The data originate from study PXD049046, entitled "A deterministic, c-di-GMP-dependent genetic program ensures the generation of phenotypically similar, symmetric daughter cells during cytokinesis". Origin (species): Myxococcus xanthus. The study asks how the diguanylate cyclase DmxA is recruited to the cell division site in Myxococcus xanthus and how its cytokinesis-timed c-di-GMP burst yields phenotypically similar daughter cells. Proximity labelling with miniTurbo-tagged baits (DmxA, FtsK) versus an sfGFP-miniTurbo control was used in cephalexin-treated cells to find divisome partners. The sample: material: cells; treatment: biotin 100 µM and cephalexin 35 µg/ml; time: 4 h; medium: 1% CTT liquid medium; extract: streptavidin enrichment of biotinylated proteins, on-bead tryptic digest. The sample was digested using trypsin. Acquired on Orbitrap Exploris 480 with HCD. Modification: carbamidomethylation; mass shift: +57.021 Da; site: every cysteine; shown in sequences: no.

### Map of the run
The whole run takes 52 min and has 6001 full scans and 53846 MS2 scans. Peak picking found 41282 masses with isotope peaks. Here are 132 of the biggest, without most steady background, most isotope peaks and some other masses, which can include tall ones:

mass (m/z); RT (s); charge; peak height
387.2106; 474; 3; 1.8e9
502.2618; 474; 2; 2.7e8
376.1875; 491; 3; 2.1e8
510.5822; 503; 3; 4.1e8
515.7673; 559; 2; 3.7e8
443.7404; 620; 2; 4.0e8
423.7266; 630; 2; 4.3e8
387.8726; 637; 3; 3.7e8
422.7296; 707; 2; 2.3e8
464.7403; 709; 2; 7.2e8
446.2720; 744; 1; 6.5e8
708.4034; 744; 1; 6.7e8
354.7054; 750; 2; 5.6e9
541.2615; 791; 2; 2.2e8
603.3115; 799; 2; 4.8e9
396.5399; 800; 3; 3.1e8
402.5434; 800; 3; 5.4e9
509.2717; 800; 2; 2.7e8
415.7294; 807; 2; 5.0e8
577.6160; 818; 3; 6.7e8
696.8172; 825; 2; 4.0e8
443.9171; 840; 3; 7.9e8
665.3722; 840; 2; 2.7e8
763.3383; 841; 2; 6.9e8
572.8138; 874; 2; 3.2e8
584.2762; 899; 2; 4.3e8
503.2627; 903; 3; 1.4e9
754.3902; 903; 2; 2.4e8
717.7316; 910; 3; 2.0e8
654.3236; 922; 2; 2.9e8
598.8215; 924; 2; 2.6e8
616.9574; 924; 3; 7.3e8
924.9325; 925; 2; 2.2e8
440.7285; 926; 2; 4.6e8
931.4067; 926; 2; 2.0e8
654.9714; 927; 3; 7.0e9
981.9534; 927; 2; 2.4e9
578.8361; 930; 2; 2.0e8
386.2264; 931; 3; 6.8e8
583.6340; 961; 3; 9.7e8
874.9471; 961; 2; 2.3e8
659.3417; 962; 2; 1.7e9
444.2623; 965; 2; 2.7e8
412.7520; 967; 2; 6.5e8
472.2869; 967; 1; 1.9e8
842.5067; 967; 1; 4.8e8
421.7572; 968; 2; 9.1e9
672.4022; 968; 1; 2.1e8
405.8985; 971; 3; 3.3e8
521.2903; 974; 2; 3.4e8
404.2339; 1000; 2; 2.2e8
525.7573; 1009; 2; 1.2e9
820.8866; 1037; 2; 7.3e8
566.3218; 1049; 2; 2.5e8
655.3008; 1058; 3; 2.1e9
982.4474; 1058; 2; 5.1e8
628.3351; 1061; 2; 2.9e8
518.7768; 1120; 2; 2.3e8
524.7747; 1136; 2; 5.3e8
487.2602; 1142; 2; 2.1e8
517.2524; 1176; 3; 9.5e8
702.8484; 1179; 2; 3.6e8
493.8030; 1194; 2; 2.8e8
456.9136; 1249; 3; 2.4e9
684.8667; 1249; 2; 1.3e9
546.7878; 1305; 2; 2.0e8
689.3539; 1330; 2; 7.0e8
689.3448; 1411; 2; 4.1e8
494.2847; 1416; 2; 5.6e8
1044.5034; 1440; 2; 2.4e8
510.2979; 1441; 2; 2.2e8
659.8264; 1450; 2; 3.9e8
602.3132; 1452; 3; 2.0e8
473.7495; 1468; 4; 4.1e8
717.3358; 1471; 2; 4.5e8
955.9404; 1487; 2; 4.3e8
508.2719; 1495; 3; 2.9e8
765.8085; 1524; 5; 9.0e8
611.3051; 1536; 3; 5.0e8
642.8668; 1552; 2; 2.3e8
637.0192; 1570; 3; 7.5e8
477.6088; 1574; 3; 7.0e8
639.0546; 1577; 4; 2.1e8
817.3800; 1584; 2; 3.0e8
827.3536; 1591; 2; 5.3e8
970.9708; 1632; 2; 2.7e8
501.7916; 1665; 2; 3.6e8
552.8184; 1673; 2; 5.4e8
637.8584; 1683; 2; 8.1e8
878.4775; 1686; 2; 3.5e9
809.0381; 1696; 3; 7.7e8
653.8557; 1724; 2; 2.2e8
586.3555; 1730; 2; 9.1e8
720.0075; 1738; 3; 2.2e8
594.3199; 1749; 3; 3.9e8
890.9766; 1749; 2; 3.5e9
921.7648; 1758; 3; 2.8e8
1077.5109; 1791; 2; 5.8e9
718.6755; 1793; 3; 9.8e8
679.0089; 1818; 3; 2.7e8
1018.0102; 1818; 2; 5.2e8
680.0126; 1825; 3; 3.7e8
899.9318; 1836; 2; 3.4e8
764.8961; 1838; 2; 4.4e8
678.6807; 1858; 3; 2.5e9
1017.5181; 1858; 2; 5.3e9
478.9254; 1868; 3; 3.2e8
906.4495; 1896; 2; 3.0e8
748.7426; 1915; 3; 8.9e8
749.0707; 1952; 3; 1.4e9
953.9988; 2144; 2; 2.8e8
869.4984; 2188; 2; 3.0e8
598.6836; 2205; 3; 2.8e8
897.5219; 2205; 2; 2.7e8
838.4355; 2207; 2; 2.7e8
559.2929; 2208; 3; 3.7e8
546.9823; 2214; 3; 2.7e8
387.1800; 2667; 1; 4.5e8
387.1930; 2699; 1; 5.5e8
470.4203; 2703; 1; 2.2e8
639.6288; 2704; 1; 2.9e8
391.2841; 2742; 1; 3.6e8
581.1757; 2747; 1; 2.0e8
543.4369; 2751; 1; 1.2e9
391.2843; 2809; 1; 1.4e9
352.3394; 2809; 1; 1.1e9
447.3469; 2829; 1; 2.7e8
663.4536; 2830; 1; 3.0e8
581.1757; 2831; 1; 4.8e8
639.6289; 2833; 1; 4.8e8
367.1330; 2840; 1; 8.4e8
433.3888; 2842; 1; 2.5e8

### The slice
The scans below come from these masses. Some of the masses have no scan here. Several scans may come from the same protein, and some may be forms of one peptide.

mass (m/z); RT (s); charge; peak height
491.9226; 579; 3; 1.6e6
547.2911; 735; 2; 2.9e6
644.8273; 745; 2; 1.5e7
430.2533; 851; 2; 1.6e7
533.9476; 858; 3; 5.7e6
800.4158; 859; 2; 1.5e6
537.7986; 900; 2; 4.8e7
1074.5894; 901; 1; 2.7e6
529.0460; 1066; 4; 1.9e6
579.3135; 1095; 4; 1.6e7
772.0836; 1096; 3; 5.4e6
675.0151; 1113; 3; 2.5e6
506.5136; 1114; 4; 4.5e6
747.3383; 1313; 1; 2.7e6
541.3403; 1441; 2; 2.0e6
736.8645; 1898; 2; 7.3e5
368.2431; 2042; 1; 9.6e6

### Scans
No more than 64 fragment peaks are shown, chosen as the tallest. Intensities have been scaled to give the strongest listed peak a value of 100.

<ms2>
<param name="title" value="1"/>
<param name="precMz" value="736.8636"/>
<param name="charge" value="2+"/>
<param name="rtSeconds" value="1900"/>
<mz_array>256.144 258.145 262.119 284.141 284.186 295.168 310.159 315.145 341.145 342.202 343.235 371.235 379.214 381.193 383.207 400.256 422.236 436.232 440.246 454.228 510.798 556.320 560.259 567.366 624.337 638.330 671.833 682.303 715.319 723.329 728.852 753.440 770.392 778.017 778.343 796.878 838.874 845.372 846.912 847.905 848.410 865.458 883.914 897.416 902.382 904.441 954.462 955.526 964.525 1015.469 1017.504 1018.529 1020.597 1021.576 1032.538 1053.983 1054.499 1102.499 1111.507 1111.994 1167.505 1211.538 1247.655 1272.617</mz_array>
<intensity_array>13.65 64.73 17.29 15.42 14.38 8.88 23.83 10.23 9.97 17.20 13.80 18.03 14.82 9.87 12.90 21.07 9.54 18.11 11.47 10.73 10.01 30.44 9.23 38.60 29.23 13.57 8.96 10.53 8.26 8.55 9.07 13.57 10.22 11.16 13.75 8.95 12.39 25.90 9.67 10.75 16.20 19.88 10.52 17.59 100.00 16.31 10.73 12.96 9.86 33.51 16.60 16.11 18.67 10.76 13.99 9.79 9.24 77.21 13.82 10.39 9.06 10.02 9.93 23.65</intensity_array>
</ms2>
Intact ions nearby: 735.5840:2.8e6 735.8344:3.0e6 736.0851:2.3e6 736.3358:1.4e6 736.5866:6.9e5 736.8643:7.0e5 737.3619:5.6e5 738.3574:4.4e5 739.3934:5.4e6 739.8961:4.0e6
Interpretation: SLGLSLGYMDFNR
Est. probability: 99%
From: Outer membrane beta-barrel protein (HNV28_25070, A0A7Y4IMX6)
Marked peaks:
436.232 y3+ +FNR
682.303 y5+ +MD
845.372 y6+ +Y
902.382 y7+ +G
1015.469 y8+ +L
1102.499 y9+ +S
1272.617 y11+ +GL
258.145 b3+ +SLG
371.235 b4+ +L
440.246 b5-H2O+
343.235 a4+
Apparently also in the isolation window: LLPWVQVSGGVYR/2 at m/z 737.41, with y6+ 638.330, y8+ 865.458, y9+ 964.525, y11+ 1247.655

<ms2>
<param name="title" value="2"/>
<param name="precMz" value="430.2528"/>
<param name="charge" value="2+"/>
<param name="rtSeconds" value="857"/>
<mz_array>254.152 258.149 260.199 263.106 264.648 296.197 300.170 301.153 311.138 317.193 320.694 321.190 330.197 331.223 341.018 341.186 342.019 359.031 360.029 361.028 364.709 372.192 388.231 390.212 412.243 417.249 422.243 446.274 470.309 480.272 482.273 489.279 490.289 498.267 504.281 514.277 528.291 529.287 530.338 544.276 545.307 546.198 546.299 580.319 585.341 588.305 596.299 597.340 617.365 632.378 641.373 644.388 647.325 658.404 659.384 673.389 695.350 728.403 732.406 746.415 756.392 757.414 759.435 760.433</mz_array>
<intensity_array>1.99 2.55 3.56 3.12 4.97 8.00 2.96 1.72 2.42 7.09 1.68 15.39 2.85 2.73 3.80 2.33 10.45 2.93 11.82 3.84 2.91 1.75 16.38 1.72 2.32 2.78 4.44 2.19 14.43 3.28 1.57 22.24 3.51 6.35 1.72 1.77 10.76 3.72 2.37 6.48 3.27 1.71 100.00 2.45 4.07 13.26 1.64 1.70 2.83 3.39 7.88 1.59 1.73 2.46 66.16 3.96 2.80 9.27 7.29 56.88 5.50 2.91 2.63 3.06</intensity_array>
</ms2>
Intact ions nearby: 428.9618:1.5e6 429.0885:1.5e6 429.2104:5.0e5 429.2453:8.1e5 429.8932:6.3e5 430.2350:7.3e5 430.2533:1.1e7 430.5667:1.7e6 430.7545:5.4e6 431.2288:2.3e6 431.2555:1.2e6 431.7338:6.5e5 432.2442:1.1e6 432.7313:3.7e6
Interpretation: LSLGTAAAR
Est. probability: 99%
From: Cyclic nucleotide-binding domain protein (MXAN_6248, Q1CYZ6)
Marked peaks:
317.193 y3+ +AAR
388.231 y4+ +A
489.279 y5+ +T
546.299 y6+ +G
659.384 y7+ +L
330.197 y7++
746.415 y8+ +S
300.170 y3-NH3+
528.291 y6-H2O+
264.648 y6-H2O++
641.373 y7-H2O+
321.190 y7-H2O++
728.403 y8-H2O+
364.709 y8-H2O++
296.197 b3-H2O+
301.153 int GTAA

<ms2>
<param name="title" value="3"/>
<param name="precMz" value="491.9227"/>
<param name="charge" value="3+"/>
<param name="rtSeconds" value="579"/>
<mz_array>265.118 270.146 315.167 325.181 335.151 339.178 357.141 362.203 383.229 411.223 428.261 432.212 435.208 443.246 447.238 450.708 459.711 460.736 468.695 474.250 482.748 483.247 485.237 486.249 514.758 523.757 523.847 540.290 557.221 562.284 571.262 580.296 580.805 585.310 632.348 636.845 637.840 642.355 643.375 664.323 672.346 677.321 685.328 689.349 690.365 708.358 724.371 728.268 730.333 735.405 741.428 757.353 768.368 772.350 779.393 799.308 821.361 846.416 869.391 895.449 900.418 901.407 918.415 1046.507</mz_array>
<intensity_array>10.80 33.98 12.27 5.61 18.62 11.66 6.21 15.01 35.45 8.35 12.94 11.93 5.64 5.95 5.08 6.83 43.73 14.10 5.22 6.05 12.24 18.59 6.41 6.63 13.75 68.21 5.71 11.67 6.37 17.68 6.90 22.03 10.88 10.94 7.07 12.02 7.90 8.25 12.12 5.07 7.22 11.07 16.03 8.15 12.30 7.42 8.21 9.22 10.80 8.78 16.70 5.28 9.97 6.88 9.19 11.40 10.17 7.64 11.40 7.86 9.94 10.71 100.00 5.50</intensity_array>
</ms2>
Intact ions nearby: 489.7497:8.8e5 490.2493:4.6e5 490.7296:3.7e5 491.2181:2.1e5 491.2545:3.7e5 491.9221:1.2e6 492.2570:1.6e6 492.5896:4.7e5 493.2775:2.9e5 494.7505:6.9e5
Interpretation: SNIIKPGSDAEKSQ
Est. probability: 99%
From: Cyclic nucleotide-binding domain protein (MXAN_6248, Q1CYZ6)
Marked peaks:
362.203 y3+ +KSQ
562.284 y5+ +AE
821.361 y8+ +GSD
918.415 y9+ +P
459.711 y9++
1046.507 y10+ +K
523.757 y10++
580.296 y11++ +I
636.845 y12++ +I
315.167 b3+ +SNI
900.418 y9-H2O+
450.708 y9-H2O++
514.758 y10-H2O++
411.223 b4-NH3+
895.449 b9-NH3+
486.249 p-NH3+++
357.141 int PGSD
557.221 int PGSDAE

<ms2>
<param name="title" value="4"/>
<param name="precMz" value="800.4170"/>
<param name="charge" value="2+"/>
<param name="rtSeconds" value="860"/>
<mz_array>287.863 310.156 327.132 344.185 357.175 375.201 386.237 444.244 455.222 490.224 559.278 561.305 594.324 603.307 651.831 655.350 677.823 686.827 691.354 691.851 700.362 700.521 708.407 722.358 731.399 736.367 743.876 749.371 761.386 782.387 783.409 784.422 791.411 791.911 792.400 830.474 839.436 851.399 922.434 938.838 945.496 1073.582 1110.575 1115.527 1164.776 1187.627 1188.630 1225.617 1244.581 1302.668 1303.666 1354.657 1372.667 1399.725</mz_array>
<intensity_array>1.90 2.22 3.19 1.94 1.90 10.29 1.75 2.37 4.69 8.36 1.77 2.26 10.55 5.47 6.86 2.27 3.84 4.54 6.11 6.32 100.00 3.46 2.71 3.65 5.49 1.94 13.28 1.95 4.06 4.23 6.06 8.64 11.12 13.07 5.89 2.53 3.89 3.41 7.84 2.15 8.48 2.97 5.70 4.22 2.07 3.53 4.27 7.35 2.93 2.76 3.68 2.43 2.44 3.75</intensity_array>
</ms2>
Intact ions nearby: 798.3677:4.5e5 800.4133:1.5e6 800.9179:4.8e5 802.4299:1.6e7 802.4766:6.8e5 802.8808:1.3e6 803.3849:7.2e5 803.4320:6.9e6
Interpretation: ISPN[Deamidated]NKDVAVESVAR
Est. probability: 90%
Runners-up: ISPNN[Deamidated]KDVAVESVAR (10%)
From: Flagellar motor protein MotA (BHS09_07150, A0AAE6FXM7)
Marked peaks for the leading candidate:
561.305 y5+
731.399 y7+ +AV
830.474 y8+ +V
945.496 y9+ +D
1073.582 y10+ +K
1187.627 y11+ +N
594.324 y11++
1302.668 y12+ +N[Deamidated]
651.831 y12++
1399.725 y13+ +P
700.362 y13++
743.876 y14++ +S
655.350 b6+
691.354 y13-H2O++
691.851 y13-NH3++
791.411 p-H2O++
791.911 p-NH3++
327.132 int PN[Deamidated]N
455.222 int PN[Deamidated]NK
1188.630 y11+ 13C
1303.666 y12+ 13C

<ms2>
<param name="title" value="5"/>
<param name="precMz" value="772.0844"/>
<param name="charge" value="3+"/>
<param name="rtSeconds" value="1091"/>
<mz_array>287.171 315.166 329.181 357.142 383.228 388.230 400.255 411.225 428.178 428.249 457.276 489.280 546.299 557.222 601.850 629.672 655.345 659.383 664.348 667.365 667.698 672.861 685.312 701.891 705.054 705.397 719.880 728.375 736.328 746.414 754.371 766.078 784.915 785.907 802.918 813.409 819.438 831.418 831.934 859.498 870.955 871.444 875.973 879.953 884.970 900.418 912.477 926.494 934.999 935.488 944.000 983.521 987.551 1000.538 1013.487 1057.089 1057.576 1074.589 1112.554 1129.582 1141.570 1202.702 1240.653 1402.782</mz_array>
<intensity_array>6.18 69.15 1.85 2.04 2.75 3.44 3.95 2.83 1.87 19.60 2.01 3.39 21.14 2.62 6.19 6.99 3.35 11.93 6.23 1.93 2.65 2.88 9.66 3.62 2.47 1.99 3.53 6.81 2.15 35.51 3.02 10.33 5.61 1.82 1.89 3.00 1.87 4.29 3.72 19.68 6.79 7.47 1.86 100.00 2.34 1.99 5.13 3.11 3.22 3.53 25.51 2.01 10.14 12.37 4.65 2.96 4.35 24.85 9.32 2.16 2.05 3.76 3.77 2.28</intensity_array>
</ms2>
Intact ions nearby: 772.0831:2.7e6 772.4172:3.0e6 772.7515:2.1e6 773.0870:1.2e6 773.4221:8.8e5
Against scan 3, the neutral mass is about 840.49 Da heavier. Shared peaks include scan 3's b3+. Moved by the same mass, divided by the ion's charge: scan 3's y3+ to 1202.702 (y12+ here), y5+ to 1402.782 (y14+ here), y9++ to 879.953 (y18++ here), y10++ to 944.000 (y19++ here), y11++ to 1000.538 (y20++ here).
Interpretation: SNIIKPGSDAEKSQLSLGTAAAR
Est. probability: 99%
From: Cyclic nucleotide-binding domain protein (MXAN_6248, Q1CYZ6)
Marked peaks:
388.230 y4+
489.280 y5+ +T
546.299 y6+ +G
659.383 y7+ +L
746.414 y8+ +S
859.498 y9+ +L
987.551 y10+ +Q
1074.589 y11+ +S
1202.702 y12+ +K
601.850 y12++
1402.782 y14+ +AE
701.891 y14++
802.918 y16++ +SD
831.418 y17++ +G
879.953 y18++ +P
944.000 y19++ +K
1000.538 y20++ +I
667.365 y20+++
1057.089 y21++ +I
705.054 y21+++
315.166 b3+ +SNI
428.249 b4+ +I
912.477 b9+
983.521 b10+ +A
1112.554 b11+ +E
1240.653 b12+ +K
664.348 b13++ +S
728.375 b14++ +Q
784.915 b15++ +L
884.970 b17++ +SL
1057.576 y11-NH3+
870.955 y18-H2O++
871.444 y18-NH3++
934.999 y19-H2O++
935.488 y19-NH3++
411.225 b4-NH3+
655.345 b13-H2O++
819.438 b16-H2O++
875.973 b17-H2O++
287.171 a3+
400.255 a4+
766.078 p-H2O+++
329.181 int AEK
357.142 int PGSD
428.178 int PGSDA
457.276 int KSQL
557.222 int PGSDAE
667.698 y20+++ 13C

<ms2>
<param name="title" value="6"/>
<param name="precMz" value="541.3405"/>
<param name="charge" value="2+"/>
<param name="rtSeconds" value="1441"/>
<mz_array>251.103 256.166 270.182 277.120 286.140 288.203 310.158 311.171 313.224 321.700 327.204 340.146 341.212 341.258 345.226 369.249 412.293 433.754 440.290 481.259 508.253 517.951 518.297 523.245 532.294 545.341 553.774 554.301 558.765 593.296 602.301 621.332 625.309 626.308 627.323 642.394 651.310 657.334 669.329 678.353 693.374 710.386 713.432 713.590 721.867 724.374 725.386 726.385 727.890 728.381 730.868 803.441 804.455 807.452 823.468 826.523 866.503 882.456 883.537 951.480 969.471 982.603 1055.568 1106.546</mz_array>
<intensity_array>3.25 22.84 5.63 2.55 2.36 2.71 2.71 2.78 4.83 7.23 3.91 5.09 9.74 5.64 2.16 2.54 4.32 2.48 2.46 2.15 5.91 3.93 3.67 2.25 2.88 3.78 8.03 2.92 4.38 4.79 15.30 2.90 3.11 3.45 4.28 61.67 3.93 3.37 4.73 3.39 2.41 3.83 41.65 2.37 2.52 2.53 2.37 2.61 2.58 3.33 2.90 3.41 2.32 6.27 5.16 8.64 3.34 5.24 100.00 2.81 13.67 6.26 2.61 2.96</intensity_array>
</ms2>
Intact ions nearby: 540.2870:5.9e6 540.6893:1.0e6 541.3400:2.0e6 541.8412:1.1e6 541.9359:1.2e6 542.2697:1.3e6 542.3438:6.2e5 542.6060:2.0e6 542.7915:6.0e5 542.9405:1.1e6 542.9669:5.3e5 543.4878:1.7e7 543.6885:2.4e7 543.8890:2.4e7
Interpretation: VVGLAPSIGIR
Est. probability: 99%
From: Outer membrane beta-barrel protein (HNV28_25070, A0A7Y4IMX6)
Marked peaks:
288.203 y2+ +IR
345.226 y3+ +G
545.341 y5+ +SI
642.394 y6+ +P
321.700 y6++
713.432 y7+ +A
826.523 y8+ +L
883.537 y9+ +G
982.603 y10+ +V
256.166 b3+ +VVG
369.249 b4+ +L
440.290 b5+ +A
866.503 y9-NH3+
433.754 y9-NH3++
412.293 a5+
270.182 int VGL

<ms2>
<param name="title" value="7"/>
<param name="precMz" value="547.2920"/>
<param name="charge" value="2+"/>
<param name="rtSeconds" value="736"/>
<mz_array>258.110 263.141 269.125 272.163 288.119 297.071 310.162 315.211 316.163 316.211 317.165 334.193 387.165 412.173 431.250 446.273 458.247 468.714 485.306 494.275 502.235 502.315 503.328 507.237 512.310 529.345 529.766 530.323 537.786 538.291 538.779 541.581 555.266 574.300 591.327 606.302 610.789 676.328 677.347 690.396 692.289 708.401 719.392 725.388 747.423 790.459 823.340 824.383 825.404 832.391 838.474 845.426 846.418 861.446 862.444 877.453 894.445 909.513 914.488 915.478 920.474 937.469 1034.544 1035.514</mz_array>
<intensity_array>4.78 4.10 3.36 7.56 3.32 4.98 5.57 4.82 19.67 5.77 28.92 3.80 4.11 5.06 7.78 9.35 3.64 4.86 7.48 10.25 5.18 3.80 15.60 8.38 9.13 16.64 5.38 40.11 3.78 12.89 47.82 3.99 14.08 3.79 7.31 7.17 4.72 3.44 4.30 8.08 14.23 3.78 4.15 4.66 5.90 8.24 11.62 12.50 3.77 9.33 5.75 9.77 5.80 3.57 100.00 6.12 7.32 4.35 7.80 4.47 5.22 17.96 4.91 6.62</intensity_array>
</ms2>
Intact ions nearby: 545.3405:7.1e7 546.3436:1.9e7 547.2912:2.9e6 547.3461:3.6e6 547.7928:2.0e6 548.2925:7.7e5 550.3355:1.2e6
Interpretation: RLSYAVGDGR
Est. probability: 99%
From: Cyclic nucleotide-binding domain protein (MXAN_6248, Q1CYZ6)
Marked peaks:
574.300 y6+
824.383 y8+ +SY
937.469 y9+ +L
591.327 b5+
690.396 b6+ +V
747.423 b7+ +G
862.444 b8+ +D
387.165 y4-NH3+
845.426 b8-NH3+
538.291 p-H2O++
538.779 p-NH3++

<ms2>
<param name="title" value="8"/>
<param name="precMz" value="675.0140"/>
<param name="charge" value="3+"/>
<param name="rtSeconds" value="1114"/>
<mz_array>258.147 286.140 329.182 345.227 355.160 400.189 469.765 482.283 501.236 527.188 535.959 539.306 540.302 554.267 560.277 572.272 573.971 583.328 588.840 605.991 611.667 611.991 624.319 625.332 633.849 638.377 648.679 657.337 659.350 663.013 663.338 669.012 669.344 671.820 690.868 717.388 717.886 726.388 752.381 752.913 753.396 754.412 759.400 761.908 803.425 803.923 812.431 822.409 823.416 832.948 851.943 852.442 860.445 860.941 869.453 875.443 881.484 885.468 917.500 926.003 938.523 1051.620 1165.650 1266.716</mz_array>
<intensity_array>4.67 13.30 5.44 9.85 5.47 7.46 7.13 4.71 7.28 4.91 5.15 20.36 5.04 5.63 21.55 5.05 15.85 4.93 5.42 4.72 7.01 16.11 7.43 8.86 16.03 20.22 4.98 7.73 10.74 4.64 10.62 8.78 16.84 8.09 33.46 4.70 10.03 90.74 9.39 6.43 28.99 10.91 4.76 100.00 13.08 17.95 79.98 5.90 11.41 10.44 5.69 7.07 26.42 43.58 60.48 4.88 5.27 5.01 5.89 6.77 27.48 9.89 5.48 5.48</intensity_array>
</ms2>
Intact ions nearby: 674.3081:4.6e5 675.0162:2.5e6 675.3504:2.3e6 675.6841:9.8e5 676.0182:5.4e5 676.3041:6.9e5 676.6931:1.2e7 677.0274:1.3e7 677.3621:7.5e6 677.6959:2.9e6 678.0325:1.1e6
Interpretation: GDLNTAANTNLGKDVGHLGR
Est. probability: 99%
From: Flagellar motor protein MotA (BHS09_07150, A0AAE6FXM7)
Marked peaks:
345.227 y3+ +LGR
482.283 y4+ +H
539.306 y5+ +G
638.377 y6+ +V
753.396 y7+ +D
881.484 y8+ +K
938.523 y9+ +G
469.765 y9++
1051.620 y10+ +L
1165.650 y11+ +N
583.328 y11++
1266.716 y12+ +T
633.849 y12++
690.868 y13++ +N
726.388 y14++ +A
761.908 y15++ +A
812.431 y16++ +T
869.453 y17++ +N
926.003 y18++ +L
286.140 b3+ +GDL
400.189 b4+ +N
501.236 b5+ +T
572.272 b6+ +A
625.332 y12-NH3++
717.388 y14-H2O++
717.886 y14-NH3++
752.913 y15-H2O++
803.425 y16-H2O++
803.923 y16-NH3++
860.445 y17-H2O++
860.941 y17-NH3++
554.267 b6-H2O+
258.147 a3+
669.012 p-H2O+++
669.344 p-NH3+++
329.182 int LNT

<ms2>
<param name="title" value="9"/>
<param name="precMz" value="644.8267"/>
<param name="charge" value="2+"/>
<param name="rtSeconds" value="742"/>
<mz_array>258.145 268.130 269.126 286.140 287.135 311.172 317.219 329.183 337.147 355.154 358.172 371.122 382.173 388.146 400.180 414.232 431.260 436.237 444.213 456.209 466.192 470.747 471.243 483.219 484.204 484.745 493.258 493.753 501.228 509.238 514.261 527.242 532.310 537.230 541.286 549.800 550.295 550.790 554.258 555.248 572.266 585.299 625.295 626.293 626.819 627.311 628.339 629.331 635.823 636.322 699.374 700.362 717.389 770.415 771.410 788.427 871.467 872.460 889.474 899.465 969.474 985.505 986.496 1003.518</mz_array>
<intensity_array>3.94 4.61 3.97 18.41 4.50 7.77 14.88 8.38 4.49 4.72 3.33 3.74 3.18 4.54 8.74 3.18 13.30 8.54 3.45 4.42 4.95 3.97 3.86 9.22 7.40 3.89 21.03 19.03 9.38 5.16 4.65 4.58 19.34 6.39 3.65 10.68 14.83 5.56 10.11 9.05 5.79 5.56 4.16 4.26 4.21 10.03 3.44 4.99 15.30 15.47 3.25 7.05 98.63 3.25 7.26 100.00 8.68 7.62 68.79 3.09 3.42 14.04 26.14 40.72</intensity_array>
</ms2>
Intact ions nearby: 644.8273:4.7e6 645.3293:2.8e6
Against scan 8, this peptide measures about 734.38 Da lighter. The peaks in common include that scan's b3+, b4+, b5+ and b6+. Shifted by that mass: scan 8's y11+ to 431.260 (y4+ here).
Interpretation: GDLNTAANTNLGK
Est. probability: 99%
From: Flagellar motor protein MotA (BHS09_07150, A0AAE6FXM7)
Marked peaks:
317.219 y3+ +LGK
431.260 y4+ +N
532.310 y5+ +T
717.389 y7+ +AN
788.427 y8+ +A
889.474 y9+ +T
1003.518 y10+ +N
286.140 b3+ +GDL
400.180 b4+ +N
501.228 b5+ +T
572.266 b6+ +A
414.232 y4-NH3+
628.339 y6-H2O+
629.331 y6-NH3+
699.374 y7-H2O+
700.362 y7-NH3+
770.415 y8-H2O+
871.467 y9-H2O+
436.237 y9-H2O++
985.505 y10-H2O+
986.496 y10-NH3+
493.258 y10-H2O++
493.753 y10-NH3++
549.800 y11-H2O++
550.295 y11-NH3++
268.130 b3-H2O+
382.173 b4-H2O+
483.219 b5-H2O+
484.204 b5-NH3+
554.258 b6-H2O+
625.295 b7-H2O+
258.145 a3+
635.823 p-H2O++
636.322 p-NH3++
269.126 int NTA-H2O
287.135 int NTA
311.172 int LNT-H2O
329.183 int LNT
358.172 int NTAA

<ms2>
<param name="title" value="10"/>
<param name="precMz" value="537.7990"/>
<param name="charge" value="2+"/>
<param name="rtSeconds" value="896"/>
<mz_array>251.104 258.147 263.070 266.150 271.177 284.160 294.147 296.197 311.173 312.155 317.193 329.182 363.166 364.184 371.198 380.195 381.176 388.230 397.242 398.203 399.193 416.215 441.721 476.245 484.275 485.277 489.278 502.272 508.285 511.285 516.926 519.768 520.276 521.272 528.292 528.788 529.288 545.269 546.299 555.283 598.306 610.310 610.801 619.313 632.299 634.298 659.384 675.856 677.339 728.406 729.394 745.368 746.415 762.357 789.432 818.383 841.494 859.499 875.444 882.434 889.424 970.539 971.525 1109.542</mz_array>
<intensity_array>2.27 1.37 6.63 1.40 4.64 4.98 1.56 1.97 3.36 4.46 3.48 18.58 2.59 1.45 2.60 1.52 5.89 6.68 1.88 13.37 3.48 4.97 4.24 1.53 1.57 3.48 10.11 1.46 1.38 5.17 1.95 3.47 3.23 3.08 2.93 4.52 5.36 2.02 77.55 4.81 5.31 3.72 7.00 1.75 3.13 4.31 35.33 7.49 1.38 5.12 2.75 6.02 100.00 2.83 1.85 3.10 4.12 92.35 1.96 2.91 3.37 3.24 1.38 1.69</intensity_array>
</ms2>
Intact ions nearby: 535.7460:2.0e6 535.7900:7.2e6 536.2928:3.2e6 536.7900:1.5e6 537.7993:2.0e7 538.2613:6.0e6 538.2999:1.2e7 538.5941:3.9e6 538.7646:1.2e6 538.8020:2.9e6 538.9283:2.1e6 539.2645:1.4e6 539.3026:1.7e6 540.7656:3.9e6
Relative to scan 2, this peptide measures about 215.09 Da heavier. Recurring here: that scan's y3+, y4+, y5+, y6+, y7+ and y8+.
Interpretation: SQLSLGTAAAR
Est. probability: 99%
From: Cyclic nucleotide-binding domain protein (MXAN_6248, Q1CYZ6)
Marked peaks:
317.193 y3+ +AAR
388.230 y4+ +A
489.278 y5+ +T
546.299 y6+ +G
659.384 y7+ +L
746.415 y8+ +S
859.499 y9+ +L
329.182 b3+ +SQL
416.215 b4+ +S
528.292 y6-H2O+
728.406 y8-H2O+
729.394 y8-NH3+
841.494 y9-H2O+
970.539 y10-NH3+
485.277 y10-H2O++
311.173 b3-H2O+
312.155 b3-NH3+
398.203 b4-H2O+
511.285 b5-H2O+
528.788 p-H2O++
258.147 int SLG
529.288 p-H2O++ 13C

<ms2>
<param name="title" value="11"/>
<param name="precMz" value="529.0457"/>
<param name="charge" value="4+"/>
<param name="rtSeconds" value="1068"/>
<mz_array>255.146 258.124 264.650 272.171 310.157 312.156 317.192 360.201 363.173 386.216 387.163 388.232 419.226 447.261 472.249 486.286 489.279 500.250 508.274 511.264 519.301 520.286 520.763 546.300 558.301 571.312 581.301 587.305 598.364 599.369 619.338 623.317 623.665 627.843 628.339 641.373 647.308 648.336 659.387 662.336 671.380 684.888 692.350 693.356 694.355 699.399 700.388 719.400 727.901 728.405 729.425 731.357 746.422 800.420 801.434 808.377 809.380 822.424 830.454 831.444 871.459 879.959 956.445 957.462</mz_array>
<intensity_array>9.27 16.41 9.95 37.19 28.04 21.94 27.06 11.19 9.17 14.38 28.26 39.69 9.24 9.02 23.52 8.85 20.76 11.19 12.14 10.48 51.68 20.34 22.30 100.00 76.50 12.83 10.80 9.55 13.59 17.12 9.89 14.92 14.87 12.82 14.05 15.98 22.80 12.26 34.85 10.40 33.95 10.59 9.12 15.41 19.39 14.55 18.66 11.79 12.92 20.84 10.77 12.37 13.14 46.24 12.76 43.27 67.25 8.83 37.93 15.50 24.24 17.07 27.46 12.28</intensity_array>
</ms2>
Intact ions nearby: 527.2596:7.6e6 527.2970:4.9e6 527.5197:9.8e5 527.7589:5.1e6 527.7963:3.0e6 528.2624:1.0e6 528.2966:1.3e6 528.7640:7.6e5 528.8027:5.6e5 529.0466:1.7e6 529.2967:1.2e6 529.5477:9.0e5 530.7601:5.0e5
Compared with scan 5, the neutral mass is about 201.08 Da lighter. Shared peaks include that scan's y4+, y5+, y6+, y7+, y8+ and y18++. Shifted by that mass, divided by the ion's charge: that scan's b14++ to 627.843 (b12++ here).
Interpretation: IIKPGSDAEKSQLSLGTAAAR
Est. probability: 90%
From: Cyclic nucleotide-binding domain protein (MXAN_6248, Q1CYZ6)
Marked peaks:
317.192 y3+ +AAR
388.232 y4+ +A
489.279 y5+ +T
546.300 y6+ +G
659.387 y7+ +L
746.422 y8+ +S
879.959 y18++
520.286 b10++
627.843 b12++ +SQ
727.901 b14++ +LS
472.249 y5-NH3+
264.650 y6-H2O++
641.373 y7-H2O+
728.405 y8-H2O+
822.424 y17-H2O++
628.339 b12++ 13C

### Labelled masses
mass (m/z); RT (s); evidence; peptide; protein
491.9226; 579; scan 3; SNIIKPGSDAEKSQ; Cyclic nucleotide-binding domain protein (Q1CYZ6)
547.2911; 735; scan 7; RLSYAVGDGR; Cyclic nucleotide-binding domain protein (Q1CYZ6)
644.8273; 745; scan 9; GDLNTAANTNLGK; Flagellar motor protein MotA (A0AAE6FXM7)
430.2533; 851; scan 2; LSLGTAAAR; Cyclic nucleotide-binding domain protein (Q1CYZ6)
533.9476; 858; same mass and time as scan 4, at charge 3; ISPN[Deamidated]NKDVAVESVAR (site uncertain); Flagellar motor protein MotA (A0AAE6FXM7)
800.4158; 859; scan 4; ISPN[Deamidated]NKDVAVESVAR (site uncertain); Flagellar motor protein MotA (A0AAE6FXM7)
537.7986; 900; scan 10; SQLSLGTAAAR; Cyclic nucleotide-binding domain protein (Q1CYZ6)
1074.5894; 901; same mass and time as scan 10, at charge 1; SQLSLGTAAAR; Cyclic nucleotide-binding domain protein (Q1CYZ6)
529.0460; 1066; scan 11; IIKPGSDAEKSQLSLGTAAAR; Cyclic nucleotide-binding domain protein (Q1CYZ6)
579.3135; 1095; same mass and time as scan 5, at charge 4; SNIIKPGSDAEKSQLSLGTAAAR; Cyclic nucleotide-binding domain protein (Q1CYZ6)
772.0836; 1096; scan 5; SNIIKPGSDAEKSQLSLGTAAAR; Cyclic nucleotide-binding domain protein (Q1CYZ6)
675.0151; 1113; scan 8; GDLNTAANTNLGKDVGHLGR; Flagellar motor protein MotA (A0AAE6FXM7)
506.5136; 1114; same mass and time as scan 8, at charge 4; GDLNTAANTNLGKDVGHLGR; Flagellar motor protein MotA (A0AAE6FXM7)
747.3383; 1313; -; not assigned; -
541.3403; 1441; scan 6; VVGLAPSIGIR; Outer membrane beta-barrel protein (A0A7Y4IMX6)
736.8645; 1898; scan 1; SLGLSLGYMDFNR; Outer membrane beta-barrel protein (A0A7Y4IMX6)
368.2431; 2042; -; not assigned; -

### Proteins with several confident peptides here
- Scans 1 and 6: 2 peptides of Outer membrane beta-barrel protein (HNV28_25070, A0A7Y4IMX6). These scans cover residues 89-101 and 145-155 of its 233 residues.
- Scans 2, 3, 5, 7, 10 and 11: 6 peptides of Cyclic nucleotide-binding domain protein (MXAN_6248, Q1CYZ6). These scans cover residues 2-24 and 63-72 of its 469 residues.
- Scans 4, 8 and 9: 3 peptides of Flagellar motor protein MotA (BHS09_07150, A0AAE6FXM7). These scans cover residues 62-81 and 92-106 of its 227 residues.